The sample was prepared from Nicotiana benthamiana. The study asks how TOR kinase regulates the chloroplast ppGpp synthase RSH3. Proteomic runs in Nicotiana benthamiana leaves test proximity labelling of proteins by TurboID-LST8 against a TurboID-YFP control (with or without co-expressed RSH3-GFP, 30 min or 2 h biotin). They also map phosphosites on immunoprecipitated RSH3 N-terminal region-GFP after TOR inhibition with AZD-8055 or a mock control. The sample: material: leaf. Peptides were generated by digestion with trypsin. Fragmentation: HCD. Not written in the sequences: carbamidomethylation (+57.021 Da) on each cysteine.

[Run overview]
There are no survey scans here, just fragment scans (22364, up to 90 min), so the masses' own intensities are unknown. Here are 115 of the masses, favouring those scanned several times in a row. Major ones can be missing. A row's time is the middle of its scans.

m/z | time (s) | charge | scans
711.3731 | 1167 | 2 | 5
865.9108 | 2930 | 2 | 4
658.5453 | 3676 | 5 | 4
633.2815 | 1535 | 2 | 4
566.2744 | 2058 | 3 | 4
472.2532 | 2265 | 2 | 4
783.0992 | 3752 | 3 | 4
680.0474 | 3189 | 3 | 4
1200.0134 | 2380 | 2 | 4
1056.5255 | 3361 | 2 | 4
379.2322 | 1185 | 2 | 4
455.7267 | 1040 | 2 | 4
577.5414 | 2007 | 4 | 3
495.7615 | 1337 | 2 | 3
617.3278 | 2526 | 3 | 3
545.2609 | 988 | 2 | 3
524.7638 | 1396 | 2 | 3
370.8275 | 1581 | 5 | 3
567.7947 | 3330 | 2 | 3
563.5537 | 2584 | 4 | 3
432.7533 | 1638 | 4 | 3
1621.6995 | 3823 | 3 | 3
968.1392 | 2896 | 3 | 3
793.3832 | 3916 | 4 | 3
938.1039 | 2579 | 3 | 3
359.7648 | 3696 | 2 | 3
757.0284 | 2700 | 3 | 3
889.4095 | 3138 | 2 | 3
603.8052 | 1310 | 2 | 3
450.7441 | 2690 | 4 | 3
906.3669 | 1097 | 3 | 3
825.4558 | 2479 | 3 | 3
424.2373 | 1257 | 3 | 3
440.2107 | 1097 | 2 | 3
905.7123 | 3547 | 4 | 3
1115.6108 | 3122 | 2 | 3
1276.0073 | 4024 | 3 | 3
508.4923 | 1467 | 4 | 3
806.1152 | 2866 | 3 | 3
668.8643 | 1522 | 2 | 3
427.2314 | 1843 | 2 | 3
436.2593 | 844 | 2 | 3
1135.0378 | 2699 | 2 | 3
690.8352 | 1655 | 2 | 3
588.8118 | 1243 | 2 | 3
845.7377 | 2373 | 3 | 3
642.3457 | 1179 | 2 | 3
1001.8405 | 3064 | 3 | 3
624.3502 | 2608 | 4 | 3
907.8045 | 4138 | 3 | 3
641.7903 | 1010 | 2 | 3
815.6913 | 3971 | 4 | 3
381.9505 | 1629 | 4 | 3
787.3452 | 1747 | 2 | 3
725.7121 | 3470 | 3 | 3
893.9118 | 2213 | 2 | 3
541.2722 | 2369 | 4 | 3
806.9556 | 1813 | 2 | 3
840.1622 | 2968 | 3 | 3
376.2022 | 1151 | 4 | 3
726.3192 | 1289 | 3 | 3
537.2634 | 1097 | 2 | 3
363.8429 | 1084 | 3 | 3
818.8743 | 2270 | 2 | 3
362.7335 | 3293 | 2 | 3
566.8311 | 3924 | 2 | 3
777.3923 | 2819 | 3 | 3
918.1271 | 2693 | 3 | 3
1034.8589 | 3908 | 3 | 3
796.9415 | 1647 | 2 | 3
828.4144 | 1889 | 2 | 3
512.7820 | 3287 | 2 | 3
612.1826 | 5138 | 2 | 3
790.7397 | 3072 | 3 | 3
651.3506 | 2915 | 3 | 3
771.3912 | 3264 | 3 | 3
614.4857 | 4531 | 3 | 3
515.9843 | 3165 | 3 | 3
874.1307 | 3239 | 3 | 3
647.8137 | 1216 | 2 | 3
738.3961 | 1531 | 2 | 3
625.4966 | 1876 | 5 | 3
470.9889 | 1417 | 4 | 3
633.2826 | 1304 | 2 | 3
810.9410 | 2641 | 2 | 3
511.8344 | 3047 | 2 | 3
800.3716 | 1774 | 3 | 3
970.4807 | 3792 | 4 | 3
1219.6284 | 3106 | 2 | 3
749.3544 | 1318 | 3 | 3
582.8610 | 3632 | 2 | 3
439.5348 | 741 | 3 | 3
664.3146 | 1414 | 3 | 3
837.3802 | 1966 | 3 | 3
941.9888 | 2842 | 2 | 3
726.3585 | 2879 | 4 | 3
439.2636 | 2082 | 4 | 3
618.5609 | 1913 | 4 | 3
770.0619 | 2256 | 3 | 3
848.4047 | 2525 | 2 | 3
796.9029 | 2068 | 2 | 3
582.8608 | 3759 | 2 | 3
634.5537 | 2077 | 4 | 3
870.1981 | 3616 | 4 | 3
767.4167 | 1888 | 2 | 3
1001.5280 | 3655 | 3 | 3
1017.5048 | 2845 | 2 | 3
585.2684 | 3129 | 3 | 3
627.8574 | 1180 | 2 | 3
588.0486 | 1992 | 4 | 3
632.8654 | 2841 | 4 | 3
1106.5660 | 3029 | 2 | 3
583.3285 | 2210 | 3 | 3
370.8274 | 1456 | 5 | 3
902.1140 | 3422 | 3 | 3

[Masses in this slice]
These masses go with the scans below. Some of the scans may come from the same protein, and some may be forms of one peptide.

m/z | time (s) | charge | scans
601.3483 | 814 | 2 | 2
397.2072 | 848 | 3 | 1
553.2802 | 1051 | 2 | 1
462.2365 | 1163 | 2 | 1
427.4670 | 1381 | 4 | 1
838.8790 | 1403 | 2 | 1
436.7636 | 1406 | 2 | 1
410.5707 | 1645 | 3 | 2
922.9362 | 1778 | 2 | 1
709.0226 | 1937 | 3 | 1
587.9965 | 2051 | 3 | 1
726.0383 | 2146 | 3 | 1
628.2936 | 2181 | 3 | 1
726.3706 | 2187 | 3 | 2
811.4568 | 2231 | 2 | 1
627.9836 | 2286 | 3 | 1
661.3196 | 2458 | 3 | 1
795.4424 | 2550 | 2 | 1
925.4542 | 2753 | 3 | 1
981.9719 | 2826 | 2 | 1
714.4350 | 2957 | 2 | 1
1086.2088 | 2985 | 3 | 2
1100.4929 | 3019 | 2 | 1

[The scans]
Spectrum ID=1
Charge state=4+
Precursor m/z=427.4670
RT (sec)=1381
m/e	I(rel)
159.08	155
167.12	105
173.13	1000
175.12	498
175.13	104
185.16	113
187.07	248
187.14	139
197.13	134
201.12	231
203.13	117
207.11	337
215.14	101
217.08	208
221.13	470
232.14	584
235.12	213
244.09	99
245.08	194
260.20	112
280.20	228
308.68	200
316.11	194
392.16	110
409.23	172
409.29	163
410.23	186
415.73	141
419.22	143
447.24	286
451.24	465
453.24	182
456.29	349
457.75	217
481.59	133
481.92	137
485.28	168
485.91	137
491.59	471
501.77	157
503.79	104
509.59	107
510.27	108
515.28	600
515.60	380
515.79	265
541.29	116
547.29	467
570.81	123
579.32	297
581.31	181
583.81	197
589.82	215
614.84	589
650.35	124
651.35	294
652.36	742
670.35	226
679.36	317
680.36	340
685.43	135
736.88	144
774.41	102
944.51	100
Assigned peaks: y1 (175.12), a2 (207.11), y2 (232.14), y5^2 (308.68), int. ADE (316.11), y11^3 (410.23), y7^2 (415.73), y8^2 (451.24), y12^3 (453.24), y13^3 (491.59), y10-NH3^2 (570.81), y10^2 (579.32), y11^2 (614.84), y12-H2O^2 (670.35), y12^2 (679.36), y13^2 (736.88)
Suggested sequence: YADEAQKAVDRLDGR
Confidence: near certain, 99%

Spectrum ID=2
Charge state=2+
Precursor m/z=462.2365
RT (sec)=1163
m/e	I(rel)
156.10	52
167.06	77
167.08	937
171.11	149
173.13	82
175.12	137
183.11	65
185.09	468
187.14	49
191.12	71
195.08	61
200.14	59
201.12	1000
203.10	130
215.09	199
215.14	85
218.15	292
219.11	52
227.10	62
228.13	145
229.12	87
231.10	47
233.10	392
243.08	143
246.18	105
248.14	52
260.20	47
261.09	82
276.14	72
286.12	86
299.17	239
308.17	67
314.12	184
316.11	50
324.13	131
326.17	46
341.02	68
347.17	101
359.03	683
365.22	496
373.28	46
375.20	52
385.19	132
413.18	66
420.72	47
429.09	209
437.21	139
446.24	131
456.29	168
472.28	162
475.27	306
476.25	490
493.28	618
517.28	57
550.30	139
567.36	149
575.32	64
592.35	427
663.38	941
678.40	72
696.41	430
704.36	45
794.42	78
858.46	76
Assigned peaks: int. AV (171.11), int. FA-CO (191.12), y2-H2O (200.14), y2-NH3 (201.12), y2 (218.15), int. FA (219.11), int. VQ (228.13), a2 (233.10), b2-H2O (243.08), int. QF-CO (248.14), b2 (261.09), int. QF (276.14), int. AVQ (299.17), b3-H2O (314.12), int. QFA (347.17), y3 (365.22), int. VQF (375.20), b4-H2O (413.18), int. AVQF (446.24), y4-H2O (475.27), y4-NH3 (476.25), y4 (493.28), y5-NH3 (575.32), y5 (592.35), y6 (663.38), y7 (794.42)
Suggested sequence: EMAVQFAK
Confidence: near certain, 99%

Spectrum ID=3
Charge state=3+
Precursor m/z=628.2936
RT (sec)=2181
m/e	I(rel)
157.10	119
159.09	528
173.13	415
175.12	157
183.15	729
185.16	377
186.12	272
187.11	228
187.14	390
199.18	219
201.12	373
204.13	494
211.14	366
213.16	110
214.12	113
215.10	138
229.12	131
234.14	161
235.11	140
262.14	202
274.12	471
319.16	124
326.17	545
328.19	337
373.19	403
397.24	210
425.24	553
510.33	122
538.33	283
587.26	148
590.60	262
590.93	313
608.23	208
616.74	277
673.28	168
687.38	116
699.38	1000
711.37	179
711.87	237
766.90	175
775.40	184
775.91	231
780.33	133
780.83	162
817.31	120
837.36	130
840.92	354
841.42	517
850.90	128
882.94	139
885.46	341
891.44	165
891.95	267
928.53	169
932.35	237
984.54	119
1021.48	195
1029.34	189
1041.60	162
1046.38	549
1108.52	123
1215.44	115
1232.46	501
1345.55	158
Assigned peaks: immonium W (159.09), a2 (183.15), y2-H2O (186.12), y2-NH3 (187.11), y2 (204.13), b2 (211.14), y3 (319.16), int. PLD (326.17), int. LDV (328.19), int. PLDV (425.24), a5 (510.33), b5 (538.33), y5 (587.26), y15^3 (590.60), y15^3+i (590.93), y10-NH3^2 (608.23), y10^2 (616.74), y11^2 (673.28), y13^2 (780.33), y13^2+i (780.83), y7 (817.31), y8 (932.35), y9-NH3 (1029.34), y9 (1046.38), y10-NH3 (1215.44), y10 (1232.46), y11 (1345.55)
Suggested sequence: IPLDVIWNDDDHMDGK
Confidence: near certain, 99%

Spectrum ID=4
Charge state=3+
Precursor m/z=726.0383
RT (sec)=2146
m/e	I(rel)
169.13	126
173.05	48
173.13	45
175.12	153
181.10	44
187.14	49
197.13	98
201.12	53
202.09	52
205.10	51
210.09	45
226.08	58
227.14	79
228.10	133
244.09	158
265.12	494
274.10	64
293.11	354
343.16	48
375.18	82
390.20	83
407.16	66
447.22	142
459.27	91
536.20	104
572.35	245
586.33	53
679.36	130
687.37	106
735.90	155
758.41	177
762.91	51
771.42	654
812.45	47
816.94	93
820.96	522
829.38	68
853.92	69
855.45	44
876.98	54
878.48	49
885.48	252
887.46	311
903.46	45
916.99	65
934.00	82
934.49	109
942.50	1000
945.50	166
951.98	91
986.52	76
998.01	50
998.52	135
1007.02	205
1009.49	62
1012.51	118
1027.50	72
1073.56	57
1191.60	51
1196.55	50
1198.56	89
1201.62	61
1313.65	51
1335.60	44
Assigned peaks: y1 (175.12), int. EN-H2O (226.08), int. EN (244.09), a2 (265.12), b2 (293.11), int. NEV (343.16), b3 (407.16), y4 (459.27), b4 (536.20), y5 (572.35), y12^2 (679.36), y6 (687.37), y13^2 (735.90), y7 (758.41), y14-NH3^2 (762.91), y14^2 (771.42), y15-NH3^2 (812.45), y15^2 (820.96), y16-NH3^2 (876.98), y16^2 (885.48), y8 (887.46), y17^2 (942.50), y9 (986.52), y18-H2O^2 (998.01), y18^2 (1007.02), y10 (1073.56), y11 (1201.62)
Suggested sequence: YENEVALRQSVEADINGLR
Confidence: near certain, 99%

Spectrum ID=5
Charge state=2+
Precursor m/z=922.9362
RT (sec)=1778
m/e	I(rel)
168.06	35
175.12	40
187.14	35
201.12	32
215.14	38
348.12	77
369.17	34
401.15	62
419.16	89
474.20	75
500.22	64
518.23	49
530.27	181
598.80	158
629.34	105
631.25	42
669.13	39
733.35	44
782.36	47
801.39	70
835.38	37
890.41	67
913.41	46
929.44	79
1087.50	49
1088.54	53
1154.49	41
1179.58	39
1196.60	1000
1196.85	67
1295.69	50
Assigned peaks: y1 (175.12), int. MSE (348.12), int. GDVP (369.17), b4-H2O (401.15), b4 (419.16), y5 (530.27), y12^2 (598.80), y6 (629.34), b6-H2O (631.25), y8 (801.39), y9 (929.44), y12-NH3 (1179.58), y12 (1196.60)
Suggested sequence: AMSEMVPGLQGDVPSNGR
Confidence: very likely, 90%

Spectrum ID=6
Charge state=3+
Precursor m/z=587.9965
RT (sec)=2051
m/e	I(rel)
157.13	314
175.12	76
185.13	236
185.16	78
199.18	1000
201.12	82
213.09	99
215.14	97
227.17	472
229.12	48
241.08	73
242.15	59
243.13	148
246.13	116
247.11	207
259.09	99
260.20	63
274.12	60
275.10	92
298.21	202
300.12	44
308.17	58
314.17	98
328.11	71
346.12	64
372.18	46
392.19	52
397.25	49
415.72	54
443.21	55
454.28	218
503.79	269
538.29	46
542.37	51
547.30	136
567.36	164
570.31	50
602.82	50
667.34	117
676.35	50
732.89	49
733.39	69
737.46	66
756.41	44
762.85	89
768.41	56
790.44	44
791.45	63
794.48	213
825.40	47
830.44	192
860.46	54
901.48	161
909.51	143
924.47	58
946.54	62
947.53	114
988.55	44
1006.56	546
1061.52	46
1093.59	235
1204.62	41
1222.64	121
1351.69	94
Assigned peaks: int. IA-CO (157.13), int. IA (185.13), a2 (199.18), int. PD (213.09), int. IE-CO (215.14), b2 (227.17), int. EE-H2O (241.08), int. IE (243.13), int. EE (259.09), y2 (260.20), b3 (298.21), int. SPD (300.12), int. IGH (308.17), int. AIE (314.17), int. EES-H2O (328.11), int. EES (346.12), int. IEE (372.18), y3 (397.25), int. AIEE (443.21), y4 (454.28), y10^2 (503.79), y11^2 (547.30), y5 (567.36), y12-H2O^2 (602.82), y13-H2O^2 (667.34), y13^2 (676.35), y14^2 (732.89), y14^2+i (733.39), y7 (737.46), b7 (756.41), y15^2 (768.41), y8 (794.48), y9 (909.51), y10-H2O (988.55), y10 (1006.56), y11 (1093.59), y12-H2O (1204.62), y12 (1222.64), y13 (1351.69)
Suggested sequence: LIAIEESPDGGLIGHLK
Confidence: near certain, 99%

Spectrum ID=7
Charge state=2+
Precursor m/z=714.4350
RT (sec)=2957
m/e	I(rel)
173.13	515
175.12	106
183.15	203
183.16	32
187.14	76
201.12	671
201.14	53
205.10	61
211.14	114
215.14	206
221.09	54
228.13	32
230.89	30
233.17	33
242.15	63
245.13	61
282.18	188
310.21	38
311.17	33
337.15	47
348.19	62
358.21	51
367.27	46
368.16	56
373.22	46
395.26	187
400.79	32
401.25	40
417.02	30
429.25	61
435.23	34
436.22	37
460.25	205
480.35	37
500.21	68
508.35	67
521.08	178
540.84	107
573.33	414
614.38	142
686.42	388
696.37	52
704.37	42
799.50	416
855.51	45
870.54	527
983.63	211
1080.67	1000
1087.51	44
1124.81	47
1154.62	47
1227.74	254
Assigned peaks: a2 (173.13), y1 (175.12), int. PL-CO (183.15), b2 (201.12), int. PL (211.14), int. FP (245.13), int. PLA (282.18), b3 (348.19), int. FPL (358.21), y3 (373.22), int. PLAL (395.26), int. FPLA (429.25), y4 (460.25), int. PLALI (508.35), y10^2 (540.84), y5 (573.33), y11^2 (614.38), y6 (686.42), y7 (799.50), y8 (870.54), y9 (983.63), y10 (1080.67), y11 (1227.74)
Suggested sequence: TVFPLALILSPTR
Confidence: near certain, 99%

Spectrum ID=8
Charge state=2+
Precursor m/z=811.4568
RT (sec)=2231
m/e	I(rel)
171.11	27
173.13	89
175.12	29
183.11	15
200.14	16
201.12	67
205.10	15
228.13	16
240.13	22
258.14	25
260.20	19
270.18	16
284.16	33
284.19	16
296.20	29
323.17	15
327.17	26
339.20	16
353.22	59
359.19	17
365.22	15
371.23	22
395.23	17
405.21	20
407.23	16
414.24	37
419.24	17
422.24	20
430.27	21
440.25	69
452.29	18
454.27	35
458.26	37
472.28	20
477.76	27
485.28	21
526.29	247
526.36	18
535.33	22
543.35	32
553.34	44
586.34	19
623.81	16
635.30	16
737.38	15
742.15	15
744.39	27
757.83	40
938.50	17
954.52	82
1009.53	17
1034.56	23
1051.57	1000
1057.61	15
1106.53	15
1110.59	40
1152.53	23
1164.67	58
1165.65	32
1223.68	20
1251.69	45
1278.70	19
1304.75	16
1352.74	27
Assigned peaks: b2 (171.11), int. VT-CO (173.13), y1 (175.12), int. VT-H2O (183.11), int. VT (201.12), int. PAA (240.13), int. GVT (258.14), b3 (270.18), b4-H2O (353.22), int. PPLG (365.22), b4 (371.23), int. SLPP (395.23), y4 (414.24), a5 (430.27), b5-H2O (440.25), b5 (458.26), y9^2 (477.76), y10^2 (526.29), b6-H2O (553.34), y7 (744.39), y9 (954.52), y10-NH3 (1034.56), y10 (1051.57), y11 (1164.67), y12 (1251.69), y13 (1352.74)
Suggested sequence: IGVTSLPPLGCLPAAR
Confidence: near certain, 99%

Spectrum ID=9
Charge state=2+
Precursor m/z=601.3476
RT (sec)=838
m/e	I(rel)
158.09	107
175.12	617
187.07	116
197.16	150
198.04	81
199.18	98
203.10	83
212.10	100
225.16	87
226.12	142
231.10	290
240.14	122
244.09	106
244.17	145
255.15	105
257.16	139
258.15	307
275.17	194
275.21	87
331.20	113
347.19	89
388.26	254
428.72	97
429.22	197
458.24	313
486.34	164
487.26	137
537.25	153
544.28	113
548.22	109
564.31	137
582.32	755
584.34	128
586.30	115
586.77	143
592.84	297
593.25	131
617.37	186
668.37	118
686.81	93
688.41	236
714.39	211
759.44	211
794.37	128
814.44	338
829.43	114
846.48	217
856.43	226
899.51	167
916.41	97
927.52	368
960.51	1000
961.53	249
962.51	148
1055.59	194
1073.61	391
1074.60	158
Assigned peaks: b2-NH3 (225.16), y2-H2O (257.16), y2-NH3 (258.15), y2 (275.17), y3 (388.26), prec-NH3^2 (592.84), y5 (617.37), b7-H2O (668.37), y6 (688.41), y7 (759.44), b8 (814.44), y8-NH3 (829.43), y8 (846.48), b9 (927.52), y9 (960.51), b10 (1055.59), y10 (1073.61)
Suggested sequence: KINSAATQLQK
Confidence: near certain, 99%

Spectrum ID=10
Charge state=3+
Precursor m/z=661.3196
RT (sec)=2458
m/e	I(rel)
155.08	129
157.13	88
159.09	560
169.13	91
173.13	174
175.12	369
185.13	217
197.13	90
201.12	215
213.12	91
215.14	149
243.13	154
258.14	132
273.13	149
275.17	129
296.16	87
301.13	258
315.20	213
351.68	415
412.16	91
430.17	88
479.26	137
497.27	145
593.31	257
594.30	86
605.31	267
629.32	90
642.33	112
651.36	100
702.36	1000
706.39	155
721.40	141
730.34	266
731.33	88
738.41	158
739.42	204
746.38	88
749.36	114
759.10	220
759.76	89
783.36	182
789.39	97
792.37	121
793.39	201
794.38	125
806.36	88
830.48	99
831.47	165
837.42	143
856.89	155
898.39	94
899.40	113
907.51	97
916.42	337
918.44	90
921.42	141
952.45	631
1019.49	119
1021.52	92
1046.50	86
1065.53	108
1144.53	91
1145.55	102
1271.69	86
Assigned peaks: immonium W (159.09), b2 (258.14), y2 (275.17), int. ENW-H2O (412.16), int. ENW (430.17), y4 (479.26), y5 (593.31), y6 (706.39), b7 (730.34), y13^2 (783.36), y7 (837.42), b8-H2O (898.39), b8-NH3 (899.40), b8 (916.42), y8 (952.45), y9 (1065.53), b10 (1144.53)
Suggested sequence: KEASAENWIDMINGFQK as its M+1 isotope
Confidence: near certain, 99%

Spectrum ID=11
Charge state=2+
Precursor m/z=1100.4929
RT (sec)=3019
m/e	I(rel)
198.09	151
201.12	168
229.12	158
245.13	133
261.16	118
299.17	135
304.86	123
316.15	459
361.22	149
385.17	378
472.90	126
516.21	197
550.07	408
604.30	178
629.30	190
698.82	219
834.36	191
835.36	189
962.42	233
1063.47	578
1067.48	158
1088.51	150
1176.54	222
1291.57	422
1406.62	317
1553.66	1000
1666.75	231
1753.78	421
Assigned peaks: int. SI (201.12), int. DI (229.12), int. IM (245.13), int. IF (261.16), b3 (316.15), y3 (361.22), b5-H2O (516.21), y5 (604.30), b6-H2O (629.30), y7 (834.36), y8 (962.42), y9 (1063.47), y10 (1176.54), y11 (1291.57), y12 (1406.62), y13 (1553.66), y14 (1666.75), y15 (1753.78)
Suggested sequence: SDIMSIFDDLTQDDQDSVR
Confidence: near certain, 99%

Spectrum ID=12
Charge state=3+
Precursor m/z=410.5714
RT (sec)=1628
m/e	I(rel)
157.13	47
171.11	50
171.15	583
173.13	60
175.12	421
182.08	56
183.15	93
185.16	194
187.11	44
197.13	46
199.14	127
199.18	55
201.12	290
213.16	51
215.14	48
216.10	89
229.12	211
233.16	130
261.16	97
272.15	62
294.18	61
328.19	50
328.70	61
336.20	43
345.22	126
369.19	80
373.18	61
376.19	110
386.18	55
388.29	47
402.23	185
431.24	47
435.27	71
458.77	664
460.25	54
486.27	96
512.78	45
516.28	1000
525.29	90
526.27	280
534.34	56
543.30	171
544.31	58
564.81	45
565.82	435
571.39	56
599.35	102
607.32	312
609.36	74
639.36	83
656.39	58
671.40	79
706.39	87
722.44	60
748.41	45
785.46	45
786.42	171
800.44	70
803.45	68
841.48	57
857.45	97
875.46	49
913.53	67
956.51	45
Assigned peaks: a2 (171.15), y1 (175.12), b2 (199.14), int. DI-CO (201.12), int. DI (229.12), int. IF-CO (233.16), int. IF (261.16), y4^2 (272.15), int. VDI (328.19), y5^2 (328.70), int. PRD (369.19), int. DIF (376.19), y6^2 (402.23), y7^2 (458.77), y8^2 (516.28), y4-H2O (525.29), y4-NH3 (526.27), y4 (543.30), y9^2 (565.82), y5-NH3 (639.36), y5 (656.39), y6-NH3 (786.42), y6 (803.45)
Suggested sequence: VVDIFIPRDR
Confidence: near certain, 99%

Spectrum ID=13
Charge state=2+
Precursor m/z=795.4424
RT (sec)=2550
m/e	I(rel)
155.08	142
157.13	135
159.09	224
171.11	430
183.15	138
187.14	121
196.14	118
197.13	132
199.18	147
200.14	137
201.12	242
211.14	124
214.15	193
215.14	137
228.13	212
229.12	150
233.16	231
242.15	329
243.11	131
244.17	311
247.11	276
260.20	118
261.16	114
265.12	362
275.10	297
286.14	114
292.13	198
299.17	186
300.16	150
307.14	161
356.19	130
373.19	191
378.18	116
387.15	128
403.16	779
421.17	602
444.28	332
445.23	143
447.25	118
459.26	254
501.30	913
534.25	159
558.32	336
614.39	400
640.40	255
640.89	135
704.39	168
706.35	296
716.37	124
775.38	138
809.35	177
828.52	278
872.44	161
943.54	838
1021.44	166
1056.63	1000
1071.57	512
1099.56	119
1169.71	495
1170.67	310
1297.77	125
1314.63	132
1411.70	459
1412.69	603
Assigned peaks: int. GP (155.08), int. IG (171.11), int. TL-CO (187.14), int. TL-H2O (197.13), int. SL (201.12), int. QI-CO (214.15), int. TL (215.14), int. ID (229.12), int. QI (242.15), y2 (260.20), a2 (265.12), b2-H2O (275.10), int. YQ (292.13), b3-H2O (403.16), b3 (421.17), y4 (444.28), y5 (501.30), b4 (534.25), y6 (614.39), y8 (828.52), y9 (943.54), y10 (1056.63), b9-H2O (1071.57), y11 (1169.71), y12 (1297.77)
Suggested sequence: EYQIIDTLIGPSLK
Confidence: near certain, 99%

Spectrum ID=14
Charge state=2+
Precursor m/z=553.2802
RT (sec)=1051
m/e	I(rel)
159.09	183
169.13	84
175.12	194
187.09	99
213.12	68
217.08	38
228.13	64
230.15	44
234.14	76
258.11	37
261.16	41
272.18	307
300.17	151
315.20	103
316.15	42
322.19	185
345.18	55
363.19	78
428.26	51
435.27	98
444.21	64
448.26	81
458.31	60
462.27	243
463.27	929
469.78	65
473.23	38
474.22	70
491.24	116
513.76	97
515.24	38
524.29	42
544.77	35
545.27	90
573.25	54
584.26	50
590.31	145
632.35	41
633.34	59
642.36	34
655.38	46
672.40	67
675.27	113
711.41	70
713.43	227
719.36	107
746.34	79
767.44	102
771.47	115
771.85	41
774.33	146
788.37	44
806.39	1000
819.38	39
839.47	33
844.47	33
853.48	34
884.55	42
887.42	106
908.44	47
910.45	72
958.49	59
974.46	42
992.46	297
Assigned peaks: immonium W (159.09), y2 (234.14), a2 (272.18), b2 (300.17), int. SEV (316.15), y3-H2O (345.18), y3 (363.19), int. SEVQ (444.21), y4-H2O (473.23), y4-NH3 (474.22), y4 (491.24), prec-NH3^2 (544.77), y5 (590.31), y6 (719.36), y7-H2O (788.37), y7 (806.39), y8-H2O (974.46), y8 (992.46)
Suggested sequence: IWSEVQESK
Confidence: near certain, 99%

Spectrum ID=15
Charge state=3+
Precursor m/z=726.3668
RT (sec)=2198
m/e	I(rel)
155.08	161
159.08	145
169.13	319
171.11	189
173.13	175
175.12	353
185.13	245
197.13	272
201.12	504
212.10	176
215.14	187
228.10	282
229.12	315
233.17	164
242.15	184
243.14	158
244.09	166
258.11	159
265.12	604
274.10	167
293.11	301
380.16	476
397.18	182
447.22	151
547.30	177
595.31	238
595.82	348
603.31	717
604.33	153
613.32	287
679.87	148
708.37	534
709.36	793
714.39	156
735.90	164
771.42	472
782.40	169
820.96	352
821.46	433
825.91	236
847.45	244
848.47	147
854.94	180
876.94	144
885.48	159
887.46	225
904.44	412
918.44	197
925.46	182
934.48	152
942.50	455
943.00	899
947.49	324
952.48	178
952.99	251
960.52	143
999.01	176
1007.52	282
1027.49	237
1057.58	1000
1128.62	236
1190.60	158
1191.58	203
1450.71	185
Against scan 4, this peptide measures about 0.99 Da heavier. The peaks in common include scan 4's b2, y1, y8, y13^2, y14^2, y15^2 and y16^2. Shifted by that mass, divided by the ion's charge: scan 4's y17^2 to 943.00, y18^2 to 1007.52.
Assigned peaks: y1 (175.12), a2 (265.12), b2 (293.11), y13^2 (735.90), y14^2 (771.42), y15^2 (820.96), y15^2+i (821.46), y16^2 (885.48), y8 (887.46), y17-NH3^2 (934.48), y17^2 (943.00), y18-NH3^2 (999.01), y18^2 (1007.52), b10 (1191.58)
Suggested sequence: YEN[Deamidated]EVALRQSVEADINGLR
Confidence: very likely, 95%

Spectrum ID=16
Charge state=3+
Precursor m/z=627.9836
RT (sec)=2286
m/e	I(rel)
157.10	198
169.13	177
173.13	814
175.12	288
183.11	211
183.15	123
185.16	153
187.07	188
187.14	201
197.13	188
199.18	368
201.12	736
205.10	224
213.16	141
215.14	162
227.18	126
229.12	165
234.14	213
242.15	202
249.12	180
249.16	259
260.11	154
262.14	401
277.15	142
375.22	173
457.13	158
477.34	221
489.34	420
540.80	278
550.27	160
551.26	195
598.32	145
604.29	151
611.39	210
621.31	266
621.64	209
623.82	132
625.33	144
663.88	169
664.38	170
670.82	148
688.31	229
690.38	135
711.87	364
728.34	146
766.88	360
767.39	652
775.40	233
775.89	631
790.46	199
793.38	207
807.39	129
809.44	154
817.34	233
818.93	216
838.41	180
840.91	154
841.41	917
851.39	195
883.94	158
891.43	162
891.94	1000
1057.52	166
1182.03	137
Assigned peaks: a2 (173.13), b2-H2O (183.11), b2 (201.12), int. N[Deamidated]L (229.12), int. YL-CO (249.16), int. MQ (260.11), y2 (262.14), int. YL (277.15), y3 (375.22), y9^2 (540.80), y5 (625.33), y12^2 (711.87), y13-H2O^2 (766.88), y13-NH3^2 (767.39), y13^2 (775.89), y7 (809.44), y14^2 (841.41), y15^2 (891.94)
Suggested sequence: VTMQN[Deamidated]LNDRLASYLDK
Confidence: toss-up, 60%
Lower-ranked matches: VTMQNLN[Deamidated]DRLASYLDK [long shot, 35%]

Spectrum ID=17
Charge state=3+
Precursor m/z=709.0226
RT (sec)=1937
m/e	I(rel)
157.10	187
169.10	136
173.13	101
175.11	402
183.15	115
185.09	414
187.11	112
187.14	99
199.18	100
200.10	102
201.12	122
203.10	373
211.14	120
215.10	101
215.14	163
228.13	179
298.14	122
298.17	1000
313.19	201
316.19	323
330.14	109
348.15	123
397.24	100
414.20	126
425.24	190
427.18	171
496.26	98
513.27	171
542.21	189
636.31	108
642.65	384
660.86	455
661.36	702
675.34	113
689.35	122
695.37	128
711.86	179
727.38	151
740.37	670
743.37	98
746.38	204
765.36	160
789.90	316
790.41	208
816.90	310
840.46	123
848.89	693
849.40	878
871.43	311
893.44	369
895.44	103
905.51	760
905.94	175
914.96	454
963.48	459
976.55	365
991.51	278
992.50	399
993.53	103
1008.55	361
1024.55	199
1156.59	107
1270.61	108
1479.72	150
Assigned peaks: a2 (175.11), b2-H2O (185.09), b2 (203.10), int. PAE (298.14), b3-H2O (298.17), b3 (316.19), int. PAEE (427.18), y9-NH3^2 (496.26), int. PAEED (542.21), y18^3 (675.34), y6 (727.38), y15-CH4SO^2 (816.90), y7 (840.46), y15^2 (848.89), y15^2+i (849.40), y9-NH3 (991.51), y9 (1008.55), y11 (1270.61)
Suggested sequence: TTILPAEEDM[Oxidation]PAIMSSFKK
Confidence: long shot, 35%

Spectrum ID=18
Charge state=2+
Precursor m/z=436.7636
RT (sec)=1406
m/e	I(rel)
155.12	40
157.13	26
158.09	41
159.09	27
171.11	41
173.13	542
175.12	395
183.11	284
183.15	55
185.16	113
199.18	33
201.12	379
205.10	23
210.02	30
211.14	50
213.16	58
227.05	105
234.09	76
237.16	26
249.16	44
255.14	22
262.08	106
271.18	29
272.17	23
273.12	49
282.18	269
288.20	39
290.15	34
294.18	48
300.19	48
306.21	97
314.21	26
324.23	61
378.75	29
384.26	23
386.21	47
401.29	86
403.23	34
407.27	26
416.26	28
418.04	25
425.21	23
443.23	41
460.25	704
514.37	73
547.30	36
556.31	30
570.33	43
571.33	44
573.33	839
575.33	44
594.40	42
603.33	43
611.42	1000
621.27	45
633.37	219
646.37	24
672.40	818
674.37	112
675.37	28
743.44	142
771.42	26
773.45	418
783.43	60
Assigned peaks: y1-NH3 (158.09), int. LG (171.11), a2 (173.13), y1 (175.12), b2-H2O (183.11), int. VL-CO (185.16), b2 (201.12), int. VL (213.16), y2-NH3 (273.12), b3-H2O (282.18), y2 (290.15), b3 (300.19), int. TVL (314.21), y3 (403.23), y4-NH3 (443.23), y4 (460.25), y5-NH3 (556.31), y5 (573.33), y6 (672.40), y7 (773.45)
Suggested sequence: VTVLGLDR
Confidence: near certain, 99%

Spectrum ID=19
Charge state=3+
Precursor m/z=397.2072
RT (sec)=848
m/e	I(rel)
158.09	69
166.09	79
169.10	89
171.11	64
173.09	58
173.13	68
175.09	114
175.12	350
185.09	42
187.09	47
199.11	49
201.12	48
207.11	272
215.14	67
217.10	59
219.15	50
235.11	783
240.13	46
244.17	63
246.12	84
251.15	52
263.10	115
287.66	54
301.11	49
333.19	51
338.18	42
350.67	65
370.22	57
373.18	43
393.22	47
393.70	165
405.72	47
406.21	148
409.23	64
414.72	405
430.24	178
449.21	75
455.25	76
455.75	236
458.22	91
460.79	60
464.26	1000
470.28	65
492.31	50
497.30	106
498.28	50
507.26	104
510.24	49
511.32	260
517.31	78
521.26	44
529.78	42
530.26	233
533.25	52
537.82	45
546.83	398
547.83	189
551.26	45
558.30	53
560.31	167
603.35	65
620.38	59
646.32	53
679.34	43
Assigned peaks: y1-NH3 (158.09), int. PT-CO (171.11), y1 (175.12), int. PT (199.11), y4-NH3^2 (207.11), a2 (235.11), b2 (263.10), y3 (333.19), int. VNR (370.22), y7-H2O^2 (405.72), y7-NH3^2 (406.21), y7^2 (414.72), y4 (430.24), y8-H2O^2 (455.25), y8-NH3^2 (455.75), y8^2 (464.26), int. VNRQ (498.28), y5 (558.30)
Suggested sequence: DFVNRQPTGR
Confidence: near certain, 99%

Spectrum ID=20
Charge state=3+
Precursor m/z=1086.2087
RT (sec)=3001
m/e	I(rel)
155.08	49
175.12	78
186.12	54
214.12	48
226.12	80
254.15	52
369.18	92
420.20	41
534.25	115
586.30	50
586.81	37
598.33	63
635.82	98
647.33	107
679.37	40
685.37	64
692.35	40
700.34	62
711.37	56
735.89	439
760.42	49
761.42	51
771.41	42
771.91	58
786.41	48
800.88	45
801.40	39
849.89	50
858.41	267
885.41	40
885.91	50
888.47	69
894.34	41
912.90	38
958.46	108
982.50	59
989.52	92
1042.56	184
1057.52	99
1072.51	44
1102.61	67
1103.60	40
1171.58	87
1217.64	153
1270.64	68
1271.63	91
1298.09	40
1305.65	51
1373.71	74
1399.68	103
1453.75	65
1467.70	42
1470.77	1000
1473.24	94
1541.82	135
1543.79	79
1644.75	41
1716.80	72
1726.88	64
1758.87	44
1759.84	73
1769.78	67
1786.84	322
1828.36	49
Assigned peaks: int. PG (155.08), y1 (175.12), int. NV-CO (186.12), int. NV (214.12), int. APG (226.12), int. PGV (254.15), int. PGVD (369.18), y3 (420.20), y4 (534.25), b11^2 (586.30), b5 (598.33), b12^2 (635.82), y5 (647.33), b6 (685.37), b13^2 (700.34), y13^2 (735.89), y6 (760.42), y14^2 (771.41), y14^2+i (771.91), b7 (786.41), b16-NH3^2 (849.89), b16^2 (858.41), b17-NH3^2 (885.41), b17-NH3^2+i (885.91), y7 (888.47), b9 (958.46), y8 (989.52), b10 (1057.52), y9 (1102.61), b11 (1171.58), y10 (1217.64), b12 (1270.64), b12+i (1271.63), b25^2 (1305.65), y12 (1373.71), b13 (1399.68), y13-NH3 (1453.75), b28-NH3^2 (1467.70), y13 (1470.77), y14 (1541.82), b15 (1644.75), y16 (1726.88), b17-NH3 (1769.78), b17 (1786.84)
Suggested sequence: DLRNVSTGDVNVEMNAAPGVDLTQLLNNMR
Confidence: near certain, 99%

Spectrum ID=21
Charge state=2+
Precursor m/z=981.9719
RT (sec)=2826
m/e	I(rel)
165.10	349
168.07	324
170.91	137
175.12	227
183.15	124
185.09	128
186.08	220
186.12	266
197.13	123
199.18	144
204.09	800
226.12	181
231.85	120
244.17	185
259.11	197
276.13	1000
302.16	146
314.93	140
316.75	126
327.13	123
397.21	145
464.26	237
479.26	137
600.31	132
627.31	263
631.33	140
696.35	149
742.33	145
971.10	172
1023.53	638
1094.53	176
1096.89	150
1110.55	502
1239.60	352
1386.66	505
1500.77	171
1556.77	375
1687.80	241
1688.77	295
Assigned peaks: int. SP (185.09), b2-NH3 (259.11), b2 (276.13), int. MGL (302.16), int. PLAD (397.21), y4 (464.26), y5 (627.31), y6 (742.33), y9 (1023.53), y10 (1110.55), y11 (1239.60), y12 (1386.66), y14 (1556.77), y15 (1687.80)
Suggested sequence: FQMGLFESPLADYSMVK
Confidence: near certain, 99%

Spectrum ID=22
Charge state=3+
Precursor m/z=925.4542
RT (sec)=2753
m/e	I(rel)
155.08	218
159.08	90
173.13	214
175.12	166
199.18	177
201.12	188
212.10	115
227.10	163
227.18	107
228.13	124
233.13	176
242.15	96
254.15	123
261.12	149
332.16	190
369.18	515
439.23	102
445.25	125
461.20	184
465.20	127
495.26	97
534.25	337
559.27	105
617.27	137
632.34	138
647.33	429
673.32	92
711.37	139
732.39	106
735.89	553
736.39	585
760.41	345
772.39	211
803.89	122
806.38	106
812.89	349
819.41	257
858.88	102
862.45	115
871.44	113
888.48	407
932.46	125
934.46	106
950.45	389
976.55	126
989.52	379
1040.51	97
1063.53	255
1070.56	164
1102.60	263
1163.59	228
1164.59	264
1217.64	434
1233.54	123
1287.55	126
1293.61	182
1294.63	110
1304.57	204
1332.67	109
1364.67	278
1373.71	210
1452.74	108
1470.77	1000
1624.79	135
Compared with scan 20, the neutral mass is about 482.26 Da lighter. Shared peaks include scan 20's y6, y7, y8, y9, y10, y12, y13 and y13^2. Shifted by that mass: scan 20's b17 to 1304.57 (b13 here).
Assigned peaks: int. PG (155.08), int. TG (159.08), y1 (175.12), int. LL-CO (199.18), int. LL (227.18), int. LN (228.13), int. QL (242.15), int. PGV (254.15), int. PGVD (369.18), y8^2 (495.26), y4 (534.25), b6 (559.27), y5 (647.33), b7 (673.32), y13^2 (735.89), y13^2+i (736.39), y6 (760.41), b8 (772.39), y7-NH3 (871.44), y7 (888.48), y8 (989.52), y9 (1102.60), y10 (1217.64), b12 (1233.54), b13-NH3 (1287.55), y24^2 (1294.63), b13 (1304.57), y12 (1373.71), y13-H2O (1452.74), y13 (1470.77)
Suggested sequence: VSTGDVNVEM[Oxidation]NAAPGVDLTQLLNNMR
Confidence: near certain, 99%

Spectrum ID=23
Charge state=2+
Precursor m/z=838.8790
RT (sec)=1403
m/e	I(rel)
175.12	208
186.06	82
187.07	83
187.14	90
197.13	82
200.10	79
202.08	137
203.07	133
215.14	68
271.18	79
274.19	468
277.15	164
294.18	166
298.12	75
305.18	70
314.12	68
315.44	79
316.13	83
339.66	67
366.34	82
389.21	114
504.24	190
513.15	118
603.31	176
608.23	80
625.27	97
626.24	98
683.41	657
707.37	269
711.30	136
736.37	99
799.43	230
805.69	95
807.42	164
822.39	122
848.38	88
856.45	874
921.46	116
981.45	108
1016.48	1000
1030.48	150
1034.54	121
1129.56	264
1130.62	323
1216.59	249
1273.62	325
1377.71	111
Assigned peaks: y1 (175.12), int. PV (197.13), int. NS (202.08), b2 (203.07), y2 (274.19), y3 (389.21), y4 (504.24), y5 (603.31), y7 (799.43), y8 (856.45), y9 (1016.48), y10 (1129.56), y11 (1216.59), y12 (1273.62)
Suggested sequence: SDNSGSLCGPVVDDVR
Confidence: near certain, 99%

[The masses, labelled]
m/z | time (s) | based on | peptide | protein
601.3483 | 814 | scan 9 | KINSAATQLQK | GDSL esterase/lipase APG (A0A1U7V4T1)
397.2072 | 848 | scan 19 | DFVNRQPTGR | GDSL esterase/lipase APG (A0A1U7V4T1)
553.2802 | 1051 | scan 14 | IWSEVQESK | Alpha-xylosidase 1-like (A0A1U7YB13)
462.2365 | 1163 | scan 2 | EMAVQFAK | Serine/arginine-rich splicing factor SC35-like (A0A1U7WHZ4)
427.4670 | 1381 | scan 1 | YADEAQKAVDRLDGR | Serine/arginine-rich splicing factor SC35-like (A0A1U7WHZ4)
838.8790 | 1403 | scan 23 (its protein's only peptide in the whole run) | SDNSGSLCGPVVDDVR | Uncharacterized protein LOC104210873 (A0A1U7UZH9) (rests on one peptide)
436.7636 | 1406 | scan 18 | VTVLGLDR | Alpha-xylosidase 1-like (A0A1U7YB13)
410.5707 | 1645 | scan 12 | VVDIFIPRDR | Serine/arginine-rich splicing factor SC35-like (A0A1U7WHZ4)
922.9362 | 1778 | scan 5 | AMSEMVPGLQGDVPSNGR | Beta-glucosidase BoGH3B-like (A0A1S3YC07)
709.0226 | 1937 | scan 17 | TTILPAEEDM[Oxidation]PAIMSSFKK (only a guess) | Glutamate--glyoxylate aminotransferase 2 (A0A1U7VJI5), if the peptide is right
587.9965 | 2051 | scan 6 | LIAIEESPDGGLIGHLK | Alpha-xylosidase 1-like (A0A1U7YB13)
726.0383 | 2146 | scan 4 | YENEVALRQSVEADINGLR | KRT10 of Homo sapiens (or a close relative), a contaminant
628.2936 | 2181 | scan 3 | IPLDVIWNDDDHMDGK | Alpha-xylosidase 1-like (A0A1U7YB13)
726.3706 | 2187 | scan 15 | YEN[Deamidated]EVALRQSVEADINGLR | KRT10 of Homo sapiens (or a close relative), a contaminant
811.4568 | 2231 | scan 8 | IGVTSLPPLGCLPAAR | GDSL esterase/lipase APG (A0A1U7V4T1)
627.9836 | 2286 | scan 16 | VTMQN[Deamidated]LNDRLASYLDK (site uncertain) | KRT10 of Homo sapiens (or a close relative), a contaminant
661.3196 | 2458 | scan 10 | KEASAENWIDMINGFQK as its M+1 isotope | Beta-glucosidase BoGH3B-like (A0A1S3YC07)
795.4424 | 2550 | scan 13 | EYQIIDTLIGPSLK | a variant or close relative of Small ribosomal subunit protein uS5 (A0A1U7Y544)
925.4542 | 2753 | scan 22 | VSTGDVNVEM[Oxidation]NAAPGVDLTQLLNNMR | KRT10 of Homo sapiens (or a close relative), a contaminant
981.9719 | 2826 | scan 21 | FQMGLFESPLADYSMVK | Beta-glucosidase BoGH3B-like (A0A1S3YC07)
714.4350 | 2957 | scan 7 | TVFPLALILSPTR | RNA helicase (A0A1U7W4Y3)
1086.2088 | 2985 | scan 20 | DLRNVSTGDVNVEMNAAPGVDLTQLLNNMR | KRT10 of Homo sapiens (or a close relative), a contaminant
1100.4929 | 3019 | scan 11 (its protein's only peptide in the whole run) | SDIMSIFDDLTQDDQDSVR | Serine/threonine-protein phosphatase 2A 65 kDa regulatory subunit A beta isoform (A0A1U7VVT0) (rests on one peptide)

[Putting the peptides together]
- Scans 1, 2 and 12: 3 peptides of Serine/arginine-rich splicing factor SC35-like (LOC104228745, A0A1U7WHZ4, Nicotiana sylvestris). These scans cover residues 42-51, 66-80 and 86-93 of its 253 residues.
- Scans 3, 6, 14 and 18: 4 peptides of Alpha-xylosidase 1-like (LOC104245254, A0A1U7YB13, Nicotiana sylvestris). These scans cover residues 39-55, 332-347, 836-844 and 856-863 of its 931 residues.
- Scans 4, 15, 16, 20 and 22: 4 peptides of Keratin, type I cytoskeletal 10 (KRT10, P13645, Homo sapiens), a common contaminant. These scans cover residues 148-163, 238-256 and 293-322 of its 584 residues.
- Scans 5, 10 and 21: 3 peptides of Beta-glucosidase BoGH3B-like (LOC107774577, A0A1S3YC07, Nicotiana tabacum). These scans cover residues 87-103, 196-213 and 378-394 of its 628 residues.
- Scans 8, 9 and 19: 3 peptides of GDSL esterase/lipase APG (LOC104212426, A0A1U7V4T1, Nicotiana sylvestris). These scans cover residues 62-71, 214-229 and 253-263 of its 354 residues.